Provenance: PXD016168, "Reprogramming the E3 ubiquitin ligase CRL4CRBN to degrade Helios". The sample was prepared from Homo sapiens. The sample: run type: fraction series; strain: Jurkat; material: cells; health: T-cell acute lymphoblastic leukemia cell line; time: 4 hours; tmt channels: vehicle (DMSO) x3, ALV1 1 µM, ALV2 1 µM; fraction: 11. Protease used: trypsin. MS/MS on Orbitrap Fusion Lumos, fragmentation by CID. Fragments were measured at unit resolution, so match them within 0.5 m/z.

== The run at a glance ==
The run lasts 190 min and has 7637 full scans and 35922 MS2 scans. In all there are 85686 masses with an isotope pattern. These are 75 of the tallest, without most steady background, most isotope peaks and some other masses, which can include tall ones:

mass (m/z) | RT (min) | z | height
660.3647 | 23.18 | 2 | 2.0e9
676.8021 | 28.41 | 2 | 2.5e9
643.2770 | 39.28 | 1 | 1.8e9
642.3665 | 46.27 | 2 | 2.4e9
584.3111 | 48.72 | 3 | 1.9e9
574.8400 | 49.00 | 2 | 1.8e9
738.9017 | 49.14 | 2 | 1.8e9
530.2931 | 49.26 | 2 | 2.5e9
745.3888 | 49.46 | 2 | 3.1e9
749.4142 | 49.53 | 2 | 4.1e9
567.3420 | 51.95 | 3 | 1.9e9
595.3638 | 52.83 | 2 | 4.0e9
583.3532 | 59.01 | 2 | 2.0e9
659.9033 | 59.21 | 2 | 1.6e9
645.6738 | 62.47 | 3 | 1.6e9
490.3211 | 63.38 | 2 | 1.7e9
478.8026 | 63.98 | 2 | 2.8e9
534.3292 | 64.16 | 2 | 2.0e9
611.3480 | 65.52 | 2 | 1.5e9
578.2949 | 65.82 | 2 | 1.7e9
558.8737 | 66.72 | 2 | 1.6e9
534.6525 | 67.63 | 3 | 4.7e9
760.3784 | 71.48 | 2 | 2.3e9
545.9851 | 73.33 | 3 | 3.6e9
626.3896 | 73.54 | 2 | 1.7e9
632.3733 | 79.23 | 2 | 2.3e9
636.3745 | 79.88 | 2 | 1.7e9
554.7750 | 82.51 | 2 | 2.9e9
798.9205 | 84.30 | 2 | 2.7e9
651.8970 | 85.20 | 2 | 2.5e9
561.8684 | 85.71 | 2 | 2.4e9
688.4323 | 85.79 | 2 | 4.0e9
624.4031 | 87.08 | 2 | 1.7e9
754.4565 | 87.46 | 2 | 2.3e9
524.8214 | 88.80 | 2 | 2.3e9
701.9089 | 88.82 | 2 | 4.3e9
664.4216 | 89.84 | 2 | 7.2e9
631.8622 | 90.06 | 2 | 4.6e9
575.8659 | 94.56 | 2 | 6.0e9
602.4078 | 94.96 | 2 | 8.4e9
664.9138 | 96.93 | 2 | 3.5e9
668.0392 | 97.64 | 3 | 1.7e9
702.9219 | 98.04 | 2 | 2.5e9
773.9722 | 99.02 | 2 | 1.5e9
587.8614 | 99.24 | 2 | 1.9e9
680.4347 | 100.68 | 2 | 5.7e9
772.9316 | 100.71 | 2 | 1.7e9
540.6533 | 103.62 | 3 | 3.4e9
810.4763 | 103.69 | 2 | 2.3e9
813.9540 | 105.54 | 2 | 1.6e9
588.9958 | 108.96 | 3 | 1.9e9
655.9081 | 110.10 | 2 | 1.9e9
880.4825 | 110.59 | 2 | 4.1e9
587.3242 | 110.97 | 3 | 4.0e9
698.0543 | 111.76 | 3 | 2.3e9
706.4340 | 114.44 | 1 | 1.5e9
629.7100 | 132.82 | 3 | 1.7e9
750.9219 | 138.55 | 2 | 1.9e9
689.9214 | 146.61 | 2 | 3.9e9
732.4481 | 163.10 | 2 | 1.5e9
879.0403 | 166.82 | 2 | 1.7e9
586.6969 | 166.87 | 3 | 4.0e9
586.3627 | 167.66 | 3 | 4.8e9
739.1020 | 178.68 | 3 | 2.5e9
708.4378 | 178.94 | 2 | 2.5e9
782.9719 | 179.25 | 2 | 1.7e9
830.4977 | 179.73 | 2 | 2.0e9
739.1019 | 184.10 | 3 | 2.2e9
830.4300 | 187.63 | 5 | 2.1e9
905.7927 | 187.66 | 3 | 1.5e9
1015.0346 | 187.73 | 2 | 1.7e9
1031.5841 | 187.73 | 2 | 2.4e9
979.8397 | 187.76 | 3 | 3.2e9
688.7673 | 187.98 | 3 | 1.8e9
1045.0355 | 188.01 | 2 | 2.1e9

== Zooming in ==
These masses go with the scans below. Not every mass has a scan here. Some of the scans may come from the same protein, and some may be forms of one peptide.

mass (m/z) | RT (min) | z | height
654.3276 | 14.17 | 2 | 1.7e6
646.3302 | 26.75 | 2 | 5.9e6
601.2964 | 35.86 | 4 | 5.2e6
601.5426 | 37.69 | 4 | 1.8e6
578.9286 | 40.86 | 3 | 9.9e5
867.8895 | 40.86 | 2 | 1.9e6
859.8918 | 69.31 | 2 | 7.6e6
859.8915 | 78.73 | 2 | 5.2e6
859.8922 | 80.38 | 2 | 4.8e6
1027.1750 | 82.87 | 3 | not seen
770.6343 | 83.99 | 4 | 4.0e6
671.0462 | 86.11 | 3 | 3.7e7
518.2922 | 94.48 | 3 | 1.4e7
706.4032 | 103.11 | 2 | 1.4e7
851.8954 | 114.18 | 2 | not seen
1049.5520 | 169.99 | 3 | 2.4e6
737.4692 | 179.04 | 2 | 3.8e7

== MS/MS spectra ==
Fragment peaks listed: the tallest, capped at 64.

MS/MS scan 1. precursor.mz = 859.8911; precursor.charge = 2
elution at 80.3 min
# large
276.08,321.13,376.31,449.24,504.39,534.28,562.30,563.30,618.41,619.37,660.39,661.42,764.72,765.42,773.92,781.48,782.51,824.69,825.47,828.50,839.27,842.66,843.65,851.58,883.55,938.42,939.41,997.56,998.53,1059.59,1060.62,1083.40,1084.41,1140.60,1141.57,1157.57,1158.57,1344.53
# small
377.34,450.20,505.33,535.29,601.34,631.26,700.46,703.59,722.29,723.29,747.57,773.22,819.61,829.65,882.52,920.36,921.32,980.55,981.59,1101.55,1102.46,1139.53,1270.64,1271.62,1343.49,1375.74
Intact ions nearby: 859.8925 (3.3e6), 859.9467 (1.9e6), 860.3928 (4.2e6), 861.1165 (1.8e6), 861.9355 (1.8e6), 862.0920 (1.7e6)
Ion assignments:
376.31 → y1 +K(tmt)
504.39 → y2 +Q
618.41 → y3 +N
781.48 → y4 +Y
882.52 → y5 +T
997.56 → y6 +D
1157.57 → y7 +C(cam)
1270.64 → y8 +I
321.13 → b2 +(ac)-MM(ox)
449.24 → b3 +Q
562.30 → b4 +I
722.29 → b5 +C(cam)
938.42 → b7 +DT
1101.55 → b8 +Y
1343.49 → b10 +NQ
601.34 → y3-NH3
980.55 → y6-NH3
1139.53 → y7-H2O
1140.60 → y7-NH3
920.36 → b7-H2O
1083.40 → b8-H2O
1084.41 → b8-NH3
534.28 → a4
377.34 → y1 isotope
450.20 → b3 isotope
505.33 → y2 isotope
563.30 → b4 isotope
1102.46 → b8 isotope
1141.57 → y7-NH3 isotope
Top hit: (ac)-MM(ox)QIC(cam)DTYNQK(tmt) (65%); (ac)-M(ox)MQIC(cam)DTYNQK(tmt) (35%)
Source protein: Mid1-interacting protein 1 (MID1IP1, Q9NPA3)

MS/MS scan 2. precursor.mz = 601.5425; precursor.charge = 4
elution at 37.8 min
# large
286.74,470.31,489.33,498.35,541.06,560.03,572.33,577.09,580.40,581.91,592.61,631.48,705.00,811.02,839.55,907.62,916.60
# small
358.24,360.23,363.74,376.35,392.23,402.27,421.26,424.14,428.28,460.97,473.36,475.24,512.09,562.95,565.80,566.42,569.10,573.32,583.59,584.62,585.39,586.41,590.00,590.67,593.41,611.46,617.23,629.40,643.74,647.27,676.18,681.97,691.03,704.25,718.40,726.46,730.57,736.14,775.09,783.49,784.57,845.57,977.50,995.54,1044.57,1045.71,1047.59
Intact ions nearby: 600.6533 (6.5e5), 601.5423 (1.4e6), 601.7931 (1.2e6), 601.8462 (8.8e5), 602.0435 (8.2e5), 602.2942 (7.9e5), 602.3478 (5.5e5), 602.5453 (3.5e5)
Ion assignments:
360.23 → y3 +GQR
475.24 → y4 +N(deam)
572.33 → y5 +P
286.74 → y5++
629.40 → y6 +G
726.46 → y7 +P
363.74 → y7++
783.49 → y8 +G
995.54 → y10 +PD
498.35 → y10++
775.09 → y15++
358.24 → b1 +(tmt)-Q
428.28 → b5++
581.91 → b8++ +LGH
631.48 → b9++ +V
705.00 → b10++ +F
470.31 → b10+++
811.02 → b12++ +PD
541.06 → b12+++
839.55 → b13++ +G
560.03 → b13+++
592.61 → b14+++ +P
916.60 → b15++ +G
489.33 → y10-H2O++
907.62 → b15-H2O++
573.32 → y5 isotope
Top hit: (tmt)-QC(cam)EAHLGHVFPDGPGPN(deam)GQR (95%)
Source protein: Methionine-R-sulfoxide reductase B2, mitochondrial (MSRB2, Q9Y3D2)

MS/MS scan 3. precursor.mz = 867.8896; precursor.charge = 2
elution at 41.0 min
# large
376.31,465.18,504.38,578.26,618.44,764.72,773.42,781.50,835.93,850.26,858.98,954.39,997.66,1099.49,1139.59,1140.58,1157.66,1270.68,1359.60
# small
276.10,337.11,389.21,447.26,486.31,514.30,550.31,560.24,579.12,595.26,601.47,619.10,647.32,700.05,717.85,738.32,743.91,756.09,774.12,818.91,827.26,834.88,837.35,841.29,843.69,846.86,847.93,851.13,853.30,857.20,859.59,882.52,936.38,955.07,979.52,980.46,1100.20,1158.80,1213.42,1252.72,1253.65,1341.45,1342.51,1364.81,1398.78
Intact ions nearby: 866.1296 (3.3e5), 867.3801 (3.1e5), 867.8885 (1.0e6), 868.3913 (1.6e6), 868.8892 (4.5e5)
Ion assignments:
376.31 → y1 +K(tmt)
504.38 → y2 +Q
618.44 → y3 +N
781.50 → y4 +Y
882.52 → y5 +T
997.66 → y6 +D
1157.66 → y7 +C(cam)
1270.68 → y8 +I
1398.78 → y9 +Q
700.05 → y9++
773.42 → y10++ +M(ox)
337.11 → b2 +(ac)-M(ox)M(ox)
465.18 → b3 +Q
578.26 → b4 +I
738.32 → b5 +C(cam)
853.30 → b6 +D
954.39 → b7 +T
1359.60 → b10 +YNQ
486.31 → y2-H2O
601.47 → y3-NH3
979.52 → y6-H2O
980.46 → y6-NH3
1139.59 → y7-H2O
1140.58 → y7-NH3
1252.72 → y8-H2O
1253.65 → y8-NH3
447.26 → b3-H2O
560.24 → b4-H2O
936.38 → b7-H2O
1099.49 → b8-H2O
1213.42 → b9-H2O
1341.45 → b10-H2O
1342.51 → b10-NH3
550.31 → a4
858.98 → precursor-H2O++
579.12 → b4 isotope
1158.80 → y7 isotope
Top hit: (ac)-M(ox)M(ox)QIC(cam)DTYNQK(tmt) (99%)
Source protein: Mid1-interacting protein 1 (MID1IP1, Q9NPA3)

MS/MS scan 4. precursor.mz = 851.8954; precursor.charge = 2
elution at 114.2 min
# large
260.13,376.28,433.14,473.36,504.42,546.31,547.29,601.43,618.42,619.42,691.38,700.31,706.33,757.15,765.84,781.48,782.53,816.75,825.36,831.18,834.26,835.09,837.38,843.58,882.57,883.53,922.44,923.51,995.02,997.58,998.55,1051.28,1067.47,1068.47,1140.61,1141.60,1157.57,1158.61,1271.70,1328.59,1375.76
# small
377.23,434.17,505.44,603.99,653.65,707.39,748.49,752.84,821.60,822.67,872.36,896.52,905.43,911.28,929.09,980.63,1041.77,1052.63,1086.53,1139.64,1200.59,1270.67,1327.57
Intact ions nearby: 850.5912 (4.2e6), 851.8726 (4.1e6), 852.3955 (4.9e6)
Against scan 3, this peptide measures about 31.99 Da lighter. Shared peaks include that scan's y1, y2, y3, y4, y5, y6, y7 and y8. Moved by the same mass: that scan's b3 to 433.14, b4 to 546.31, b5 to 706.33, b7 to 922.44, b10 to 1327.57.
Ion assignments:
376.28 → y1 +K(tmt)
504.42 → y2 +Q
618.42 → y3 +N
781.48 → y4 +Y
882.57 → y5 +T
997.58 → y6 +D
1157.57 → y7 +C(cam)
1270.67 → y8 +I
765.84 → y10++ +MQ
433.14 → b3 +(ac)-MMQ
546.31 → b4 +I
706.33 → b5 +C(cam)
922.44 → b7 +DT
1327.57 → b10 +YNQ
601.43 → y3-NH3
1139.64 → y7-H2O
1140.61 → y7-NH3
905.43 → b7-NH3
1067.47 → b8-H2O
1068.47 → b8-NH3
377.23 → y1 isotope
434.17 → b3 isotope
505.44 → y2 isotope
619.42 → y3 isotope
883.53 → y5 isotope
1141.60 → y7-NH3 isotope
Top hit: (ac)-MMQIC(cam)DTYNQK(tmt) (99%)
Source protein: Mid1-interacting protein 1 (MID1IP1, Q9NPA3)

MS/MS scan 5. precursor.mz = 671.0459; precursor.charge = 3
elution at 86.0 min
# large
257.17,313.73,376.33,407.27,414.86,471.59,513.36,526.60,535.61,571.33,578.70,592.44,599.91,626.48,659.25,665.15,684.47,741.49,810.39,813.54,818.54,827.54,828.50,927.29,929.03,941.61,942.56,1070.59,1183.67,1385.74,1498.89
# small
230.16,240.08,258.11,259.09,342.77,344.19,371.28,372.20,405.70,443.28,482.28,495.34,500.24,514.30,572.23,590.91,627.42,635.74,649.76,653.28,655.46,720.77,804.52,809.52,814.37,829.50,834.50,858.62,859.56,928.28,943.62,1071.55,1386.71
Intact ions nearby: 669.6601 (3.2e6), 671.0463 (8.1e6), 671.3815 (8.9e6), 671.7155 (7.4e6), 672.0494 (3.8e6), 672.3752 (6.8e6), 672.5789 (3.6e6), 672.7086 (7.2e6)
Ion assignments:
376.33 → y1 +K(tmt)
513.36 → y2 +H
257.17 → y2++
626.48 → y3 +L
313.73 → y3++
741.49 → y4 +D
371.28 → y4++
828.50 → y5 +S
414.86 → y5++
941.61 → y6 +I
471.59 → y6++
535.61 → y7++ +Q
599.91 → y8++ +E
834.50 → y12++
344.19 → b1 +(tmt)-N
443.28 → b2 +V
571.33 → b3 +Q
684.47 → b4 +L
342.77 → b4++
813.54 → b5 +E
407.27 → b5++
942.56 → b6 +E
1070.59 → b7 +Q
1183.67 → b8 +I
592.44 → b8++
635.74 → b9++ +S
1385.74 → b10 +D
1498.89 → b11 +L
818.54 → b12++ +H
495.34 → y2-H2O
590.91 → y8-H2O++
655.46 → y9-H2O++
809.52 → b12-H2O++
665.15 → precursor-H2O+++
514.30 → y2 isotope
572.23 → b3 isotope
627.42 → y3 isotope
814.37 → b5 isotope
829.50 → y5 isotope
943.62 → b6 isotope
1071.55 → b7 isotope
1386.71 → b10 isotope
Top hit: (tmt)-NVQLEEQISDLHK(tmt) (99%)
Source protein: TNF receptor-associated factor 5 (TRAF5, O00463)

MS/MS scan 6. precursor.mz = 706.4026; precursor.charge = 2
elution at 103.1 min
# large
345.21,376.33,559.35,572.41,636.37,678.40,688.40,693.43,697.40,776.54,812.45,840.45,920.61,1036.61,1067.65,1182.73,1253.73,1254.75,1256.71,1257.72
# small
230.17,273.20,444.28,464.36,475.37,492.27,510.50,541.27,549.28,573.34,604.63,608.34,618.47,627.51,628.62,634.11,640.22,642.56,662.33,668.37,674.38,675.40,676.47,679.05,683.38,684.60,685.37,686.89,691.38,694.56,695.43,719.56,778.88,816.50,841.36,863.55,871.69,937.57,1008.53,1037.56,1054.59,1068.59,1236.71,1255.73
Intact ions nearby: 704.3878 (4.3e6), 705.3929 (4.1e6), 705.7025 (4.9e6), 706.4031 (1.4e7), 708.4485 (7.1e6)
Ion assignments:
376.33 → y1 +K(tmt)
475.37 → y2 +V
572.41 → y3 +P
719.56 → y4 +F
776.54 → y5 +G
863.55 → y6 +S
920.61 → y7 +G
1067.65 → y8 +F
345.21 → b1 +(tmt)-D
492.27 → b2 +F
549.28 → b3 +G
636.37 → b4 +S
693.43 → b5 +G
840.45 → b6 +F
937.57 → b7 +P
1036.61 → b8 +V
618.47 → b4-H2O
464.36 → a2
608.34 → a4
812.45 → a6
1008.53 → a8
697.40 → precursor-H2O++
573.34 → y3 isotope
694.56 → b5 isotope
841.36 → b6 isotope
1037.56 → b8 isotope
1068.59 → y8 isotope
Top hit: (tmt)-DFGSGFPVK(tmt) (99%)
Source protein: Lysine-specific demethylase 5A (KDM5A, P29375)

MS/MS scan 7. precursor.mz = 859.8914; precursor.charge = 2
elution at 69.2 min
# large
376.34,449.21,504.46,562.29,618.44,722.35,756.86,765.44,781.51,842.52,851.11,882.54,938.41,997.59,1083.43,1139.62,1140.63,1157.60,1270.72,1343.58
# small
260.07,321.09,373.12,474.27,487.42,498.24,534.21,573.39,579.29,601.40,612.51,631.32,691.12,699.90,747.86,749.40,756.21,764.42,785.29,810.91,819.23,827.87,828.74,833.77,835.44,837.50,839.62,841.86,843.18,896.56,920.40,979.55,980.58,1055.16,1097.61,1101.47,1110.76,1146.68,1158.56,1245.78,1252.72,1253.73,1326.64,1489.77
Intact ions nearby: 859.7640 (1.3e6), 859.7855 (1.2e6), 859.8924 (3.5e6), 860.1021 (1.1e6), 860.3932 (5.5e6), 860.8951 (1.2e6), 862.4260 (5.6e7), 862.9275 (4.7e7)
Compared with scan 3, the neutral mass is about 16.00 Da lighter. Recurring here: that scan's y2, y3, y4, y5, y6, y7, y8 and y9++. Shifted by that mass: scan 3's b2 to 321.09, b3 to 449.21, b4 to 562.29, b5 to 722.35, b6 to 837.50.
Ion assignments:
376.34 → y1 +K(tmt)
504.46 → y2 +Q
618.44 → y3 +N
781.51 → y4 +Y
882.54 → y5 +T
997.59 → y6 +D
1157.60 → y7 +C(cam)
579.29 → y7++
1270.72 → y8 +I
699.90 → y9++ +Q
765.44 → y10++ +M
321.09 → b2 +(ac)-M(ox)M
449.21 → b3 +Q
562.29 → b4 +I
722.35 → b5 +C(cam)
837.50 → b6 +D
938.41 → b7 +T
1101.47 → b8 +Y
1343.58 → b10 +NQ
487.42 → y2-NH3
601.40 → y3-NH3
764.42 → y4-NH3
979.55 → y6-H2O
1139.62 → y7-H2O
1140.63 → y7-NH3
1252.72 → y8-H2O
920.40 → b7-H2O
1083.43 → b8-H2O
1326.64 → b10-NH3
534.21 → a4
851.11 → precursor-H2O++
1158.56 → y7 isotope
Top hit: (ac)-M(ox)MQIC(cam)DTYNQK(tmt) (70%); (ac)-MM(ox)QIC(cam)DTYNQK(tmt) (30%)
Source protein: Mid1-interacting protein 1 (MID1IP1, Q9NPA3)

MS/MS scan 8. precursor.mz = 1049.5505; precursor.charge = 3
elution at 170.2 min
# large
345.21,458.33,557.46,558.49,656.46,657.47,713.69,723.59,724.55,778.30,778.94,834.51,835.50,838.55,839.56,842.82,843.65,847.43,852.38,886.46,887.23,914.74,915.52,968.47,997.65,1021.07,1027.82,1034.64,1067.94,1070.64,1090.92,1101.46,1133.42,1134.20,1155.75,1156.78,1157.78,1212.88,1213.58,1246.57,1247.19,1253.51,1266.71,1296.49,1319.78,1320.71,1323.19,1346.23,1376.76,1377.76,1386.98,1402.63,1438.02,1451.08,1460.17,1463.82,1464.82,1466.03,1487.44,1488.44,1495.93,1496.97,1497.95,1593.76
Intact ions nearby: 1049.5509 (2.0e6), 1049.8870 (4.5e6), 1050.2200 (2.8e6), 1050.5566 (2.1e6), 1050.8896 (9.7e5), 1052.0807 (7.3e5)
Ion assignments:
834.51 → y7
1319.78 → y11
1376.76 → y12 +G
1463.82 → y13 +S
1133.42 → y17++
1246.57 → y19++ +PE
345.21 → b1 +(tmt)-D
458.33 → b2 +L
557.46 → b3 +V
656.46 → b4 +V
713.69 → b8++
778.30 → b9++ +E
842.82 → b10++ +E
886.46 → b11++ +S
914.74 → b12++ +G
558.49 → b3 isotope
657.47 → b4 isotope
Top hit: (tmt)-DLVVPEK(tmt)WEESGPQFITNSEEVR (85%)
Source protein: Mitotic spindle assembly checkpoint protein MAD2A (MAD2L1, Q13257)

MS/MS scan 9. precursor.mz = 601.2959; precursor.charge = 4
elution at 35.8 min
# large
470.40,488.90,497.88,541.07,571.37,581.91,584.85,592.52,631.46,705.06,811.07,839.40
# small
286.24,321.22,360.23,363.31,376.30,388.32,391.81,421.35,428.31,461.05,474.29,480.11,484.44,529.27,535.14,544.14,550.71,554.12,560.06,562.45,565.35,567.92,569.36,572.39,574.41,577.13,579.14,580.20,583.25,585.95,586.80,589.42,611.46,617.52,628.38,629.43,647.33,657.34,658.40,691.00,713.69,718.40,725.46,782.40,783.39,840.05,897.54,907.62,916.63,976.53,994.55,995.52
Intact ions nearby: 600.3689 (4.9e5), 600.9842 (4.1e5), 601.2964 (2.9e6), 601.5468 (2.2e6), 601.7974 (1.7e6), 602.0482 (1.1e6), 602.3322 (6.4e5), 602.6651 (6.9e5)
Against scan 2, the neutral mass is about 0.99 Da lighter. Shared peaks include scan 2's b12+++, b13++, b13+++, b14+++, b15++, y3, y7++ and y10++.
Ion assignments:
360.23 → y3 +GQR
571.37 → y5 +PN
628.38 → y6 +G
725.46 → y7 +P
363.31 → y7++
782.40 → y8 +G
897.54 → y9 +D
994.55 → y10 +P
497.88 → y10++
647.33 → b3 +(tmt)-QC(cam)E
581.91 → b8++
631.46 → b9++ +V
705.06 → b10++ +F
470.40 → b10+++
811.07 → b12++ +PD
541.07 → b12+++
839.40 → b13++ +G
560.06 → b13+++
592.52 → b14+++ +P
916.63 → b15++ +G
488.90 → y10-H2O++
572.39 → y5 isotope
629.43 → y6 isotope
783.39 → y8 isotope
995.52 → y10 isotope
Top hit: (tmt)-QC(cam)EAHLGHVFPDGPGPNGQR (99%)
Source protein: Methionine-R-sulfoxide reductase B2, mitochondrial (MSRB2, Q9Y3D2)

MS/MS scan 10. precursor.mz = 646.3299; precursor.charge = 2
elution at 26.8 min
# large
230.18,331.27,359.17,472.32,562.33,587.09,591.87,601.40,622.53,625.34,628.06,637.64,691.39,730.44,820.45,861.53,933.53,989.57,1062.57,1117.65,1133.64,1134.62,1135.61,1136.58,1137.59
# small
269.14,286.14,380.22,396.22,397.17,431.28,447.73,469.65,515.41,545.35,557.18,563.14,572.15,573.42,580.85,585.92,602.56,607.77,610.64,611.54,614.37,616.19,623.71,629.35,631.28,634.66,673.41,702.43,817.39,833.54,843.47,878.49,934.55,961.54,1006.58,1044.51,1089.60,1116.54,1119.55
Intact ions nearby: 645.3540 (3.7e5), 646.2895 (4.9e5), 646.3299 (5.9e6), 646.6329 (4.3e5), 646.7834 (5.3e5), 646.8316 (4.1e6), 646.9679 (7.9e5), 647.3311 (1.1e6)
Ion assignments:
431.28 → y3 +QQR
562.33 → y4 +M
691.39 → y5 +E
820.45 → y6 +E
933.53 → y7 +L
359.17 → b1 +(tmt)-E
472.32 → b2 +L
601.40 → b3 +E
730.44 → b4 +E
861.53 → b5 +M
989.57 → b6 +Q
1117.65 → b7 +Q
286.14 → y2-NH3
545.35 → y4-NH3
673.41 → y5-H2O
843.47 → b5-H2O
331.27 → a1
573.42 → a3
702.43 → a4
833.54 → a5
961.54 → a6
1089.60 → a7
637.64 → precursor-H2O++
563.14 → y4 isotope
602.56 → b3 isotope
934.55 → y7 isotope
Top hit: (tmt)-ELEEMQQR (99%)
Source protein: Differentially expressed in FDCP 6 homolog (DEF6, Q9H4E7)

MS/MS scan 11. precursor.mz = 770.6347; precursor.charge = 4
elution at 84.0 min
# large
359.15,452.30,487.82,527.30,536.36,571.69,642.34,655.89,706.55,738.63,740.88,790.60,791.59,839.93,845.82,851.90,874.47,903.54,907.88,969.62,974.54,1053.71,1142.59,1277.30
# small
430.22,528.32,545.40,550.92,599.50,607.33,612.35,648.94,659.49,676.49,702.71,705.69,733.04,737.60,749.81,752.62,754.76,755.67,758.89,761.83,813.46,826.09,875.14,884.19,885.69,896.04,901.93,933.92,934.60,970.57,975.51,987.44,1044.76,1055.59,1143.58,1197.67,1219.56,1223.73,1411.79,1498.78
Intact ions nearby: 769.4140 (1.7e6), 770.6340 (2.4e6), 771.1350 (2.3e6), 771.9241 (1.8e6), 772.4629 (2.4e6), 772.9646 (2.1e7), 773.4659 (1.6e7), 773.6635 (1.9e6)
Ion assignments:
359.15 → y3 +PEN
430.22 → y4 +A
527.30 → y5 +P
642.34 → y6 +D
885.69 → y14++
969.62 → y16++ +PA
1053.71 → y18++ +PA
545.40 → b3 +(tmt)-SLN(deam)
659.49 → b5 +GG
903.54 → b7 +DE
452.30 → b7++
974.54 → b8 +A
487.82 → b8++
536.36 → b9++ +P
1142.59 → b10 +A
655.89 → b12++ +PA
1498.78 → b14 +ST
1277.30 → b21++
1044.76 → y18-H2O++
740.88 → b14-H2O++
975.51 → b8 isotope
1143.58 → b10 isotope
Top hit: (tmt)-SLN(deam)GGDEAPAPASTPQEDK(tmt)LDPAPEN (85%)
Source protein: Differentially expressed in FDCP 6 homolog (DEF6, Q9H4E7)

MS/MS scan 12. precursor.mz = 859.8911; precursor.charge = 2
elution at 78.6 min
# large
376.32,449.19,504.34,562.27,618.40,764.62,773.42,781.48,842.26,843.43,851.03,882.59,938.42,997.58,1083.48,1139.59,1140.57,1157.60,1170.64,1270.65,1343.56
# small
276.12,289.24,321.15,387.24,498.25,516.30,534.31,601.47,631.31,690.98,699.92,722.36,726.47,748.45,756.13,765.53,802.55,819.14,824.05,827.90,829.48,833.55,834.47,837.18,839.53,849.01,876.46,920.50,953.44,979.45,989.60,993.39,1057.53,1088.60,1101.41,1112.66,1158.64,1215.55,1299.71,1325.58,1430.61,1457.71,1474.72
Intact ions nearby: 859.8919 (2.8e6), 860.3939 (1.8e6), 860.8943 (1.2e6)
Compared with scan 3, the neutral mass is about 16.00 Da lighter. Recurring here: scan 3's y3, y4, y5, y6, y7, y8, y9++ and y10++. Shifted by that mass: that scan's b2 to 321.15, b3 to 449.19, b4 to 562.27, b5 to 722.36, b7 to 938.42.
Ion assignments:
376.32 → y1 +K(tmt)
504.34 → y2 +Q
618.40 → y3 +N
781.48 → y4 +Y
882.59 → y5 +T
997.58 → y6 +D
1157.60 → y7 +C(cam)
1270.65 → y8 +I
699.92 → y9++ +Q
773.42 → y10++ +M(ox)
321.15 → b2 +(ac)-MM(ox)
449.19 → b3 +Q
562.27 → b4 +I
722.36 → b5 +C(cam)
938.42 → b7 +DT
1101.41 → b8 +Y
1215.55 → b9 +N
1343.56 → b10 +Q
601.47 → y3-NH3
979.45 → y6-H2O
1139.59 → y7-H2O
690.98 → y9-H2O++
920.50 → b7-H2O
1083.48 → b8-H2O
1325.58 → b10-H2O
534.31 → a4
851.03 → precursor-H2O++
1158.64 → y7 isotope
Top hit: (ac)-MM(ox)QIC(cam)DTYNQK(tmt) (80%); (ac)-M(ox)MQIC(cam)DTYNQK(tmt) (20%)
Source protein: Mid1-interacting protein 1 (MID1IP1, Q9NPA3)

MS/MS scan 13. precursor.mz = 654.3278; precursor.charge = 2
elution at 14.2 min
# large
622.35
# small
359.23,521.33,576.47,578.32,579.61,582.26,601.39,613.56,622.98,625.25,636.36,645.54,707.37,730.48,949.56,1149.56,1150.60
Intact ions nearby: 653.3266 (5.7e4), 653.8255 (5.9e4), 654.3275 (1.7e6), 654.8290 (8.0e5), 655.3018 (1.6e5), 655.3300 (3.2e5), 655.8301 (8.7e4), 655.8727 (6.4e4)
Relative to scan 10, the neutral mass is about 16.00 Da heavier. Shared peaks include that scan's b1, b3 and b4.
Ion assignments:
359.23 → b1 +(tmt)-E
601.39 → b3 +LE
730.48 → b4 +E
645.54 → precursor-H2O++
Top hit: (tmt)-ELEEM(ox)QQR (90%)
Source protein: Differentially expressed in FDCP 6 homolog (DEF6, Q9H4E7)

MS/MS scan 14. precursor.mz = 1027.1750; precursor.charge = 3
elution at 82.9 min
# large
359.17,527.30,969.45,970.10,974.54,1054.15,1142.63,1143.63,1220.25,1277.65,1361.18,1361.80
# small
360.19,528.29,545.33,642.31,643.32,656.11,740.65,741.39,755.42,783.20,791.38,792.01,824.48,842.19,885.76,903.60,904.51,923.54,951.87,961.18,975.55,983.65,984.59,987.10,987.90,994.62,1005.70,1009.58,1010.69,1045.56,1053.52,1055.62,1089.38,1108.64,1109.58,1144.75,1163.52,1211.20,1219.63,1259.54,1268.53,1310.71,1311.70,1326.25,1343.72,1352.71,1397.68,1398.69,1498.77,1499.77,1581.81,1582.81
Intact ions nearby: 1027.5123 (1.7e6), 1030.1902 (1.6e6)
Same neutral mass as scan 11, at another charge. Shared peaks include that scan's b8, b10, b14, y3, y5, y6, y14++ and y16++.
Ion assignments:
359.17 → y3 +PEN
527.30 → y5 +PA
642.31 → y6 +D
755.42 → y7 +L
1581.81 → y12
791.38 → y12++
842.19 → y13++ +T
885.76 → y14++ +S
969.45 → y16++ +PA
1089.38 → y19++ +APA
545.33 → b3 +(tmt)-SLN(deam)
903.60 → b7
974.54 → b8 +A
1142.63 → b10 +PA
1310.71 → b12 +PA
1397.68 → b13 +S
1498.77 → b14 +T
1219.63 → b20++
1361.18 → b23++ +DPA
360.19 → y3 isotope
643.32 → y6 isotope
904.51 → b7 isotope
975.55 → b8 isotope
1143.63 → b10 isotope
1311.70 → b12 isotope
1398.69 → b13 isotope
1499.77 → b14 isotope
Top hit: (tmt)-SLN(deam)GGDEAPAPASTPQEDK(tmt)LDPAPEN (85%)
Source protein: Differentially expressed in FDCP 6 homolog (DEF6, Q9H4E7)

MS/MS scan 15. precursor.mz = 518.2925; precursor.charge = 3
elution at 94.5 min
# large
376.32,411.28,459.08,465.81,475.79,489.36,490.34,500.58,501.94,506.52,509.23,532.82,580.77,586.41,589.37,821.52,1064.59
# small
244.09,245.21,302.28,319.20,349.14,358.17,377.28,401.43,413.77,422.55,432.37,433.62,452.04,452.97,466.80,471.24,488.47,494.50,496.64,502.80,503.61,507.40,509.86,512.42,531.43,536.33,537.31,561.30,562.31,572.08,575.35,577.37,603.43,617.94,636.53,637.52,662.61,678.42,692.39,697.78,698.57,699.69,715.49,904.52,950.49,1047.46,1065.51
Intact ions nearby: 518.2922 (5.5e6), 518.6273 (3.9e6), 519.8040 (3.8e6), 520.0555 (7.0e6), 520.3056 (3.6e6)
Ion assignments:
376.32 → y1 +K(tmt)
489.36 → y2 +L
245.21 → y2++
603.43 → y3 +N
302.28 → y3++
577.37 → b3 +(tmt)-FLS
692.39 → b4 +D
821.52 → b5 +E
411.28 → b5++
950.49 → b6 +E
475.79 → b6++
1064.59 → b7 +N
586.41 → y3-NH3
715.49 → y4-NH3
1047.46 → b7-NH3
512.42 → precursor-H2O+++
1065.51 → b7 isotope
Top hit: (tmt)-FLSDEENLK(tmt) (99%)
Source protein: 6-pyruvoyl tetrahydrobiopterin synthase (PTS, Q03393)

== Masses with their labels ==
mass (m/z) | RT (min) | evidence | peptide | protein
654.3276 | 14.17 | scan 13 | (tmt)-ELEEM(ox)QQR | DEF6
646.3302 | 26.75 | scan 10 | (tmt)-ELEEMQQR | DEF6
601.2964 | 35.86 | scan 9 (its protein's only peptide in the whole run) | (tmt)-QC(cam)EAHLGHVFPDGPGPNGQR | MSRB2 (rests on one peptide)
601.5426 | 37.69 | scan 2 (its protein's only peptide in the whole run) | (tmt)-QC(cam)EAHLGHVFPDGPGPN(deam)GQR | MSRB2 (rests on one peptide)
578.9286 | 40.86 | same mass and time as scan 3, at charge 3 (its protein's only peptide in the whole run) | (ac)-M(ox)M(ox)QIC(cam)DTYNQK(tmt) | MID1IP1 (rests on one peptide)
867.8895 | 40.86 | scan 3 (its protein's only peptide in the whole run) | (ac)-M(ox)M(ox)QIC(cam)DTYNQK(tmt) | MID1IP1 (rests on one peptide)
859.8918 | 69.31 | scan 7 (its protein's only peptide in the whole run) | (ac)-M(ox)MQIC(cam)DTYNQK(tmt) (site uncertain) | MID1IP1 (rests on one peptide)
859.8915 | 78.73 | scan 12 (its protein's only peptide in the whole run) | (ac)-MM(ox)QIC(cam)DTYNQK(tmt) (site uncertain) | MID1IP1 (rests on one peptide)
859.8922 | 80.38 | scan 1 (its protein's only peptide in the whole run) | (ac)-MM(ox)QIC(cam)DTYNQK(tmt) (site uncertain) | MID1IP1 (rests on one peptide)
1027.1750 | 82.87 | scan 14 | (tmt)-SLN(deam)GGDEAPAPASTPQEDK(tmt)LDPAPEN | DEF6
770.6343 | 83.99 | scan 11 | (tmt)-SLN(deam)GGDEAPAPASTPQEDK(tmt)LDPAPEN | DEF6
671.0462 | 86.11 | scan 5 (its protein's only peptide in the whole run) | (tmt)-NVQLEEQISDLHK(tmt) | TRAF5 (rests on one peptide)
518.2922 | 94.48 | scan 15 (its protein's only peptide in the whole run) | (tmt)-FLSDEENLK(tmt) | PTS (rests on one peptide)
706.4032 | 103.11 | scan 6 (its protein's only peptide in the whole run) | (tmt)-DFGSGFPVK(tmt) | KDM5A (rests on one peptide)
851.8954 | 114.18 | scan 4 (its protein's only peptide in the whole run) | (ac)-MMQIC(cam)DTYNQK(tmt) | MID1IP1 (rests on one peptide)
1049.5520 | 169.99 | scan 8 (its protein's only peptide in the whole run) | (tmt)-DLVVPEK(tmt)WEESGPQFITNSEEVR | MAD2L1 (rests on one peptide)
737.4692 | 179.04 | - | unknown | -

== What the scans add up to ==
- Scans 10, 11, 13 and 14: 2 peptides of Differentially expressed in FDCP 6 homolog (DEF6, Q9H4E7). These scans cover residues 430-437 and 606-631 of its 631 residues.